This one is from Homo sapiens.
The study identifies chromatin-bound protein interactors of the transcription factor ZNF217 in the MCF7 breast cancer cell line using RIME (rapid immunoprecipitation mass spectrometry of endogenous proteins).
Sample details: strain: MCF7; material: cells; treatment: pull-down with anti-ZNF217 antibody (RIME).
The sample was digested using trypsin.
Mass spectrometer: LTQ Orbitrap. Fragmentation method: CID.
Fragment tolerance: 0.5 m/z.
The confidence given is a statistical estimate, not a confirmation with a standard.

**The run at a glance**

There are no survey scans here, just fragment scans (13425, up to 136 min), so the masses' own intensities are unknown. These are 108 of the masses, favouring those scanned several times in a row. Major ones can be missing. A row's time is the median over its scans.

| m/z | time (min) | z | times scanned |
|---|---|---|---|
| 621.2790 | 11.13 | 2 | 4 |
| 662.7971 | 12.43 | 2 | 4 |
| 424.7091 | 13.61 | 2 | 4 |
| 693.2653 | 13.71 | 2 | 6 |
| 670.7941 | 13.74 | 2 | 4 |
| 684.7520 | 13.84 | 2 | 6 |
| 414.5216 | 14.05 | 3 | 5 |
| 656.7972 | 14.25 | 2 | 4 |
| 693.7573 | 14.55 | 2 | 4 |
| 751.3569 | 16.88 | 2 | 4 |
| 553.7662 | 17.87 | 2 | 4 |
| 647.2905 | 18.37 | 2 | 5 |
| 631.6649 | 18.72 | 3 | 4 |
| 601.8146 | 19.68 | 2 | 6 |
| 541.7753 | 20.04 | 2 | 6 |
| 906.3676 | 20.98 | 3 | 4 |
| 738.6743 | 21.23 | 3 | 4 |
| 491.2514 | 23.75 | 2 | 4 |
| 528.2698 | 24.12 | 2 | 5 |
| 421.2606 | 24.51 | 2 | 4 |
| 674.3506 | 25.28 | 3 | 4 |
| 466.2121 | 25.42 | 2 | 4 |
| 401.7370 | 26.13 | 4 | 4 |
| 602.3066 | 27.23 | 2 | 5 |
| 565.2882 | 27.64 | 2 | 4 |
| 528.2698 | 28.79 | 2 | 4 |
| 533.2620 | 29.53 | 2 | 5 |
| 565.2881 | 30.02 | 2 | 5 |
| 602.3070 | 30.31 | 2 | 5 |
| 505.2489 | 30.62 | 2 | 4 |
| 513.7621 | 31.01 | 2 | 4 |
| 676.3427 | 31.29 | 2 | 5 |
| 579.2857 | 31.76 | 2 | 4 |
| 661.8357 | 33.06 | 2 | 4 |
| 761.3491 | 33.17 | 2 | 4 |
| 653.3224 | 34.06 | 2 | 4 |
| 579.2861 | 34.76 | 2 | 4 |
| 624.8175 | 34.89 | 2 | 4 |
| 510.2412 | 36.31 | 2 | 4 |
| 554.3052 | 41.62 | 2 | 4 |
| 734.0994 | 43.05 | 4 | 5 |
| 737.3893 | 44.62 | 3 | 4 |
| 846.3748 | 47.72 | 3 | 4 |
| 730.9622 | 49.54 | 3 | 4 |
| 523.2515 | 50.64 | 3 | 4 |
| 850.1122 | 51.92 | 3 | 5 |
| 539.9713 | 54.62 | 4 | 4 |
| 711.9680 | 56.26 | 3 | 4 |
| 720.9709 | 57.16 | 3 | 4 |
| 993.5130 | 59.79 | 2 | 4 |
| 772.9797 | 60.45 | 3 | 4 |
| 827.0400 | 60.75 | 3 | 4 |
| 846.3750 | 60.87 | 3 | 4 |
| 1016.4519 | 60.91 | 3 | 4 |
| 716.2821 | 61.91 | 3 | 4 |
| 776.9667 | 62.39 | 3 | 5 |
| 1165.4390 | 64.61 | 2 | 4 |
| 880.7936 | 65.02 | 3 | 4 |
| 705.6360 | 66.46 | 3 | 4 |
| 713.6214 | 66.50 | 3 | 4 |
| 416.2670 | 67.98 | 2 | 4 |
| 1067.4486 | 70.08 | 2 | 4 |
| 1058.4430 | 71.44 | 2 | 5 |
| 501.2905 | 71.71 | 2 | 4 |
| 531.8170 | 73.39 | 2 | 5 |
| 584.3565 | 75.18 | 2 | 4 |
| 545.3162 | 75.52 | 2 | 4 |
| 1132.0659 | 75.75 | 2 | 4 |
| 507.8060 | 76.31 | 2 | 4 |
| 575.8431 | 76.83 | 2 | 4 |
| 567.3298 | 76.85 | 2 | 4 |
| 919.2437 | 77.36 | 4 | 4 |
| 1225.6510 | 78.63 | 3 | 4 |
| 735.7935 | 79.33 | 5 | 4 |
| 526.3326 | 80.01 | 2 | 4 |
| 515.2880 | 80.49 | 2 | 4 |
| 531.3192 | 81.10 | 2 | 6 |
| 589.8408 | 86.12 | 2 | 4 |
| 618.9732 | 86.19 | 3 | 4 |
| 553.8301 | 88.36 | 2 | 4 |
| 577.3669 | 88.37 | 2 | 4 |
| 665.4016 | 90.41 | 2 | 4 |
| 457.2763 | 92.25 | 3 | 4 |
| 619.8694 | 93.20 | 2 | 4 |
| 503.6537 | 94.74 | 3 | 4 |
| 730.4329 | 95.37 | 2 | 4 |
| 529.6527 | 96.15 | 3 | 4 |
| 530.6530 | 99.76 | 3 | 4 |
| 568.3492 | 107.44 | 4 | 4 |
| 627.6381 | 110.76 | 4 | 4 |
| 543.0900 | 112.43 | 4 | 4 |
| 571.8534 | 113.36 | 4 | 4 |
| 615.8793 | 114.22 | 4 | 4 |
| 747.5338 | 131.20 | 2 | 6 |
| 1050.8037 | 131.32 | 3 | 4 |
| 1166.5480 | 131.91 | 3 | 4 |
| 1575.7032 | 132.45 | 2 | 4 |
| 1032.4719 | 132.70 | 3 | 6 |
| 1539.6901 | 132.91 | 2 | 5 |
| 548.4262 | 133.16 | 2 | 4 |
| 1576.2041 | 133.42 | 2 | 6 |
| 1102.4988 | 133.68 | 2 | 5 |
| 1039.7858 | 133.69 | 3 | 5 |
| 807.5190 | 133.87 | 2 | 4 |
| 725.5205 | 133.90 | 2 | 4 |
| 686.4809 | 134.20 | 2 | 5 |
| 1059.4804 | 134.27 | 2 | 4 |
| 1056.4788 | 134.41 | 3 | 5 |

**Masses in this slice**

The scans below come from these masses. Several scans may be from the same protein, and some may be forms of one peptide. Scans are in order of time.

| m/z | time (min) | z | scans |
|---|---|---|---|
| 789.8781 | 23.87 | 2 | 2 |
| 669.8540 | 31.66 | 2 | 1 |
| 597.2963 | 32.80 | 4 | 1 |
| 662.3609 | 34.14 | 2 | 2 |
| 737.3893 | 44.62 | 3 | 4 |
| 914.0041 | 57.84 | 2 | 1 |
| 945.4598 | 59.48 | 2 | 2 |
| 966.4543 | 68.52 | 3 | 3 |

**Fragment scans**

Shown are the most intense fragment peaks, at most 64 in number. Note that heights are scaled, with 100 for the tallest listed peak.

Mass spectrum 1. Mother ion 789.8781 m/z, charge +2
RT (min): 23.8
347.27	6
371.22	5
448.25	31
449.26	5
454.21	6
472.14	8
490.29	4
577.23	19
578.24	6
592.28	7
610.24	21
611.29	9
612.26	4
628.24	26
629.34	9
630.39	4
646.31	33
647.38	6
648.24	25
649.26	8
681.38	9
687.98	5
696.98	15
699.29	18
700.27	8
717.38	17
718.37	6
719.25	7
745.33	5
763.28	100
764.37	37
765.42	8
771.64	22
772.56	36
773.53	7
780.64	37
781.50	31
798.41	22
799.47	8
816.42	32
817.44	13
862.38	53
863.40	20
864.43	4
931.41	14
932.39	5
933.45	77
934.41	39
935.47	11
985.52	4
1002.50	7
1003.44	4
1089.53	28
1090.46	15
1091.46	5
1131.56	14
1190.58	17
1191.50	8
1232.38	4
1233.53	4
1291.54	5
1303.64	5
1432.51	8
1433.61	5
Sequence: AEGMGAM(ox)VEAGGLLEK
Confidence: 70%
Could also be: AEGM(ox)GAMVEAGGLLEK (confidence 15%)
Annotation (first sequence):
mz,ion
763.28,b8
780.64,parent-H2O++
764.37,b8 isotope
646.31,b7-H2O
816.42,y8
798.41,y8-H2O
1190.58,y12 or b13
817.44,y8 isotope
799.47,y8-H2O isotope
1432.51,b15
1002.50,b11-H2O
647.38,b7-H2O isotope
1433.61,b15 isotope
1003.44,b11-H2O isotope

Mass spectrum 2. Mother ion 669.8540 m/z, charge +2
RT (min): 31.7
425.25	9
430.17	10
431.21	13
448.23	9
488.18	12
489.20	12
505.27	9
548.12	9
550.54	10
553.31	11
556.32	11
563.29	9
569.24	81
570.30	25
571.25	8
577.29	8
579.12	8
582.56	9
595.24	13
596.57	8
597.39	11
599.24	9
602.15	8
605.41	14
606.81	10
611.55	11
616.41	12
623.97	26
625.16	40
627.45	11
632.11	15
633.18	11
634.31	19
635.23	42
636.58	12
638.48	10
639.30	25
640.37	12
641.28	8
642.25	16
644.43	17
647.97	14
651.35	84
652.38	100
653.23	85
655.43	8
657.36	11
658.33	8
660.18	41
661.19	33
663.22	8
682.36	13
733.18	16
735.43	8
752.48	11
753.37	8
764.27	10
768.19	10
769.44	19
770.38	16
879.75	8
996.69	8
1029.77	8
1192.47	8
Sequence: GAVDGGLSIPHSTK
Confidence: 98%
Annotation:
mz,ion
569.24,y5
639.30,b8-H2O
769.44,y7
682.36,y6
640.37,b8-H2O isotope
657.36,b8
556.32,y11++
996.69,y10

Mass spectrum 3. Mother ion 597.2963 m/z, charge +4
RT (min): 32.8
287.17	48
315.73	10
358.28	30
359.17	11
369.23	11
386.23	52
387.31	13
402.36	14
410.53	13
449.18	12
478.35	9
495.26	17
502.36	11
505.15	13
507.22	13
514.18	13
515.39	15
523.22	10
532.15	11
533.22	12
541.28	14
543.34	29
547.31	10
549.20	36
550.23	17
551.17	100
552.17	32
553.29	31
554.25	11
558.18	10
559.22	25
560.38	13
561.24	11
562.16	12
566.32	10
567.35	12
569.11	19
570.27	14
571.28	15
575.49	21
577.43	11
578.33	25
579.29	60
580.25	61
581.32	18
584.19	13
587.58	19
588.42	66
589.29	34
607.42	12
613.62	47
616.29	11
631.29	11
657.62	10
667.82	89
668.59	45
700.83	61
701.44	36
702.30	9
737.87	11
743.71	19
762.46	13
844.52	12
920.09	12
Sequence: TGQVYYNTDDEREGGSVLVKR
Confidence: 99%
Annotation:
mz,ion
551.17,y10++
667.82,y17+++
700.83,y18+++
579.29,b10++
386.23,b4
287.17,b3
613.62,y16+++
549.20,b5
701.44,y6
550.23,b5 isotope
515.39,y4
402.36,y3
387.31,b4 isotope
702.30,y6 isotope

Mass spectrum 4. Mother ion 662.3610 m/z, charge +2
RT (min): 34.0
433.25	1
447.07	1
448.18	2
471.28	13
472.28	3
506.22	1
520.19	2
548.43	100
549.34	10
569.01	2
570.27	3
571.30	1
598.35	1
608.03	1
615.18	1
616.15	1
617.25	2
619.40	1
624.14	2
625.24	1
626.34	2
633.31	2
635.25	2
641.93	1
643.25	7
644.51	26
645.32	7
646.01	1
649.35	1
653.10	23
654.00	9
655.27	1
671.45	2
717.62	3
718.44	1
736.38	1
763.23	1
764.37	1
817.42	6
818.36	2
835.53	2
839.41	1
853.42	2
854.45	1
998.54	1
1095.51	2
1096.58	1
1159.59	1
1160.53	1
Sequence: EVPPTETVPQVK
Confidence: 90%
Annotation:
mz,ion
548.43,y10++
471.28,y4
570.27,y5
472.28,y4 isotope
835.53,b8-H2O
1095.51,y10
1096.58,y10 isotope

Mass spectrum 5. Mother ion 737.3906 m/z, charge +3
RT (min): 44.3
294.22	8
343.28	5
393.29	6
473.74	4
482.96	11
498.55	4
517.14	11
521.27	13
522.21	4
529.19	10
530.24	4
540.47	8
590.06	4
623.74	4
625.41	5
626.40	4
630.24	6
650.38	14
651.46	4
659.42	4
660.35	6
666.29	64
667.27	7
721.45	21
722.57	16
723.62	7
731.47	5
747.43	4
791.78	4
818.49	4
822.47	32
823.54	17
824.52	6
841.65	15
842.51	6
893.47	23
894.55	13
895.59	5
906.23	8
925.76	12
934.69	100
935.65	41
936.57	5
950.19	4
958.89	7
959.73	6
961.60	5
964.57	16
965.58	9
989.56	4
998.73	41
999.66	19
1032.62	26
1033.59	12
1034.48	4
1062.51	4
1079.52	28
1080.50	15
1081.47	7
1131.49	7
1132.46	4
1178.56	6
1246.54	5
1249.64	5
Sequence: TLKGETTTEAVDAATAEKVFK
Confidence: 99%
Annotation:
mz,ion
934.69,y18++
666.29,y19+++
998.73,y19++
822.47,y7
1079.52,y10
1032.62,b10 or b20++
893.47,y8
721.45,y6
823.54,y7 isotope
964.57,y9
1080.50,y10 isotope
841.65,y16++
650.38,y5
894.55,y8 isotope
521.27,y4
482.96,y9++
517.14,b10++
529.19,b5
965.58,y9 isotope
294.22,y2
906.23,y17++
540.47,y10++
1131.49,b11
393.29,y3
1178.56,y11
630.24,b6
343.28,b3
961.60,b9
625.41,y12++
1249.64,y12
1246.54,b12
590.06,y11++
651.46,y5 isotope
522.21,y4 isotope
1132.46,b11 isotope
659.42,b13++
1062.51,y10-NH3
530.24,b5 isotope

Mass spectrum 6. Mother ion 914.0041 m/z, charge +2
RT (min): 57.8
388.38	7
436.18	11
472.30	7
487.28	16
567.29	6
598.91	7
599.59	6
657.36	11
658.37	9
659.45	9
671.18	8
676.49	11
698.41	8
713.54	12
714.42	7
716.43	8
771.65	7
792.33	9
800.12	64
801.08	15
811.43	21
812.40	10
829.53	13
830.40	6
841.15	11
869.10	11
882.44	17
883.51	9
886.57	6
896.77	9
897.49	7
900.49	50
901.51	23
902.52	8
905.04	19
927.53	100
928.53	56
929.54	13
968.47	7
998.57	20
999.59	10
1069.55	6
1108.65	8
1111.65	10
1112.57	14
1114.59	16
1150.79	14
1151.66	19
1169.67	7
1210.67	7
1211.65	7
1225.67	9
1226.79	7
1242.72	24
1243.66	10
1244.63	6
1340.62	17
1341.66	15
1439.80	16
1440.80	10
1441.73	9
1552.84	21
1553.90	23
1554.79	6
Sequence: LDGGIEPYRLPEVIQK
Confidence: 99%
Annotation:
mz,ion
800.12,y14++
1242.72,y10
1553.90,b14 isotope
1552.84,b14
905.04,parent-H2O++
1340.62,b12
487.28,y4
1439.80,b13
1114.59,b10
1341.66,b12 isotope
713.54,y6
841.15,b15++
1440.80,b13 isotope
1243.66,y10 isotope
1225.67,y10-NH3
771.65,y13++
388.38,y3
1211.65,b11
714.42,y6 isotope
1226.79,y10-NH3 isotope
567.29,b6-H2O

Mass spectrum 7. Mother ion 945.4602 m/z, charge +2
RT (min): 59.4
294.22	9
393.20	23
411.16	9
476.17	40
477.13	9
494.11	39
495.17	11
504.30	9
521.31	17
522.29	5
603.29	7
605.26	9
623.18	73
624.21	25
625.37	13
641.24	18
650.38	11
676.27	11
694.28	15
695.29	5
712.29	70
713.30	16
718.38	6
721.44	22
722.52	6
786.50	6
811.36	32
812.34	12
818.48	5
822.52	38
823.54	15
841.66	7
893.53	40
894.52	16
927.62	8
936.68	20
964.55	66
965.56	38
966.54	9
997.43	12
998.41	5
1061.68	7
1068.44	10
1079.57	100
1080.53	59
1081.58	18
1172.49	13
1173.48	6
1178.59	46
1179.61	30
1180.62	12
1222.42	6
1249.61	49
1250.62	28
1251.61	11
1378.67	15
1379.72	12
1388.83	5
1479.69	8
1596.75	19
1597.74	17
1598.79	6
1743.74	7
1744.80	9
Compared with scan 5, this peptide measures about 320.24 Da lighter. The peaks in common include that scan's y6, y7, y8, y9, y10, y11, y12 and y16++. Shifted by that mass: that scan's b9 to 641.24 (b6 here), b11 to 811.36 (b8 here).
Sequence: GETTTEAVDAATAEKVFK plus a sodium ion in place of a proton (+21.982 Da), site not determined
Confidence: 90%
Annotation:
mz,ion
1079.57,y10
623.18,b6-H2O
712.29,b7
964.55,y9
1080.53,y10 isotope
1249.61,y12
1178.59,y11
893.53,y8
494.11,b5-H2O
822.52,y7
965.56,y9 isotope
811.36,b8
1179.61,y11 isotope
1250.62,y12 isotope
624.21,b6-H2O isotope
393.20,y3 or b4-H2O
721.44,y6
936.68,parent-H2O++
1596.75,b16
641.24,b6
1597.74,b16 isotope
521.31,y4
894.52,y8 isotope
713.30,b7 isotope
1378.67,y13
823.54,y7 isotope
694.28,b7-H2O
1379.72,y13 isotope
812.34,b8 isotope
997.43,b10
495.17,b5-H2O isotope
650.38,y5
1068.44,b11
294.22,y2
411.16,b4
504.30,y4-NH3
1744.80,b17 isotope
1061.68,y10-H2O
841.66,y16++
1743.74,b17
722.52,y6 isotope
1222.42,b13-H2O
522.29,y4 isotope
998.41,b10 isotope

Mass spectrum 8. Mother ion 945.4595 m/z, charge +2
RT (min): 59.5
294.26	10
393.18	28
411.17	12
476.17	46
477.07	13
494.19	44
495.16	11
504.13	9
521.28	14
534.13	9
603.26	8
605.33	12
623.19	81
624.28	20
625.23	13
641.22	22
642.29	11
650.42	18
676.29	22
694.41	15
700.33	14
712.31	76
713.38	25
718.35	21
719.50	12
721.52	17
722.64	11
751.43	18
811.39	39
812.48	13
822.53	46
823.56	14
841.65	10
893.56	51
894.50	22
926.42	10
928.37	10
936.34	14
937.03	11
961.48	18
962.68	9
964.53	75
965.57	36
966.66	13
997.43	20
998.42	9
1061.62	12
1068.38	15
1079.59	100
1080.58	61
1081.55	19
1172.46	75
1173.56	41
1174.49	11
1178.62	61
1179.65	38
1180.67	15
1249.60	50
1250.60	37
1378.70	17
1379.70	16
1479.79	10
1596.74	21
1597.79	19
Same precursor as scan 7 and at about the same time. The peaks in common include that scan's y7, y8, y9, y10, y11, y12, y13 and y16++.
Sequence: GETTTEAVDAATAEKVFK + a sodium ion in place of a proton (+21.982 Da) (site open)
Confidence: 90%
Annotation:
mz,ion
1079.59,y10
623.19,b6-H2O
712.31,b7
964.53,y9
1080.58,y10 isotope
1178.62,y11
893.56,y8
1249.60,y12
822.53,y7
494.19,b5-H2O
811.39,b8
1179.65,y11 isotope
1250.60,y12 isotope
965.57,y9 isotope
393.18,b4-H2O or y3
713.38,b7 isotope
641.22,b6
894.50,y8 isotope
1596.74,b16
624.28,b6-H2O isotope
997.43,b10
1597.79,b16 isotope
650.42,y5
721.52,y6
1378.70,y13
1379.70,y13 isotope
694.41,b7-H2O
1068.38,b11
521.28,y4
936.34,parent-H2O++
823.56,y7 isotope
812.48,b8 isotope
1061.62,y10-H2O
411.17,b4
642.29,b6 isotope
495.16,b5-H2O isotope
926.42,b9
294.26,y2
841.65,y16++
1479.79,y14
998.42,b10 isotope

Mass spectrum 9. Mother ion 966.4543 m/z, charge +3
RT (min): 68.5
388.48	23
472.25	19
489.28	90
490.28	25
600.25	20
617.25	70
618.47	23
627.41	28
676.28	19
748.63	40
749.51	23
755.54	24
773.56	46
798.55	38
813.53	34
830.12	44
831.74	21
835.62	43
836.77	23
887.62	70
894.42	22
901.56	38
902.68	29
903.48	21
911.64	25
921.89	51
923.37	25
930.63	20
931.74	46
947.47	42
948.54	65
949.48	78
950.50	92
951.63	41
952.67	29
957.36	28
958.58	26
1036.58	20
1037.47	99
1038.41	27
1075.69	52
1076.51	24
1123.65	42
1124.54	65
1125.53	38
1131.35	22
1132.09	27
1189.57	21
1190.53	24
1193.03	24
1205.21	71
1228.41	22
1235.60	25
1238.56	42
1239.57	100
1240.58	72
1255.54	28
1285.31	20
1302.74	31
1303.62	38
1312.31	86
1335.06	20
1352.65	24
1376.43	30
Sequence: RLLEDGEDFNLGDALDSSN(deam)SMQTIQK
Confidence: 75%
Could also be: RLLEDGEDFNLGDALDSSNSMQ(deam)TIQK (confidence 5%); RLLEDGEDFN(deam)LGDALDSSNSMQTIQK (confidence 5%)
Annotation (first sequence):
mz,ion
1239.57,y11
1037.47,y9
950.50,y8
489.28,y4
1312.31,b24++
1240.58,y11 isotope
1205.21,b22++
617.25,y5
887.62,b16++
1124.54,y10
1075.69,b20++
773.56,b14++
830.12,b15++
835.62,y7
951.63,y8 isotope
798.55,y15++
1125.53,y10 isotope
813.53,b7
1302.74,b11
1376.43,b25++
627.41,b5
1255.54,b23++
1038.41,y9 isotope
1132.09,b21-H2O++
490.28,y4 isotope
1352.65,y12
836.77,y7 isotope
1189.57,b10
472.25,y4-NH3

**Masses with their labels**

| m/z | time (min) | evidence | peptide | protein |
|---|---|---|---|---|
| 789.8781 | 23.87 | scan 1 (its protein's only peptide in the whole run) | AEGMGAM(ox)VEAGGLLEK (site uncertain) | APOBR (rests on one peptide) |
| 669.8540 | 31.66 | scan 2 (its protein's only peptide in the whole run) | GAVDGGLSIPHSTK | RPL5 (rests on one peptide) |
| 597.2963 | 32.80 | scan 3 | TGQVYYNTDDEREGGSVLVKR | GRHL2 |
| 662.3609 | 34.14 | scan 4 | EVPPTETVPQVK | RCOR1 |
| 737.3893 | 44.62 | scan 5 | TLKGETTTEAVDAATAEKVFK | spg of Streptococcus sp., a contaminant |
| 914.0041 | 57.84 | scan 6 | LDGGIEPYRLPEVIQK | RCOR1 |
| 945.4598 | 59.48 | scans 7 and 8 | GETTTEAVDAATAEKVFK with a sodium ion in place of a proton (+21.982 Da) (unlocalised) | spg of Streptococcus sp., a contaminant |
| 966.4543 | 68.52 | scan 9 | RLLEDGEDFNLGDALDSSN(deam)SMQTIQK (site uncertain) | KRT18 (or a close relative) |

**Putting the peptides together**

- Scans 4 and 6: 2 peptides of REST corepressor 1 (RCOR1, Q9UKL0). These scans cover residues 286-297 and 366-381 of its 485 residues.
- Scans 5, 7 and 8: 2 peptides of Immunoglobulin G-binding protein G (spg, P06654, Streptococcus sp.), a common contaminant. These scans cover residues 237-257 of its 448 residues.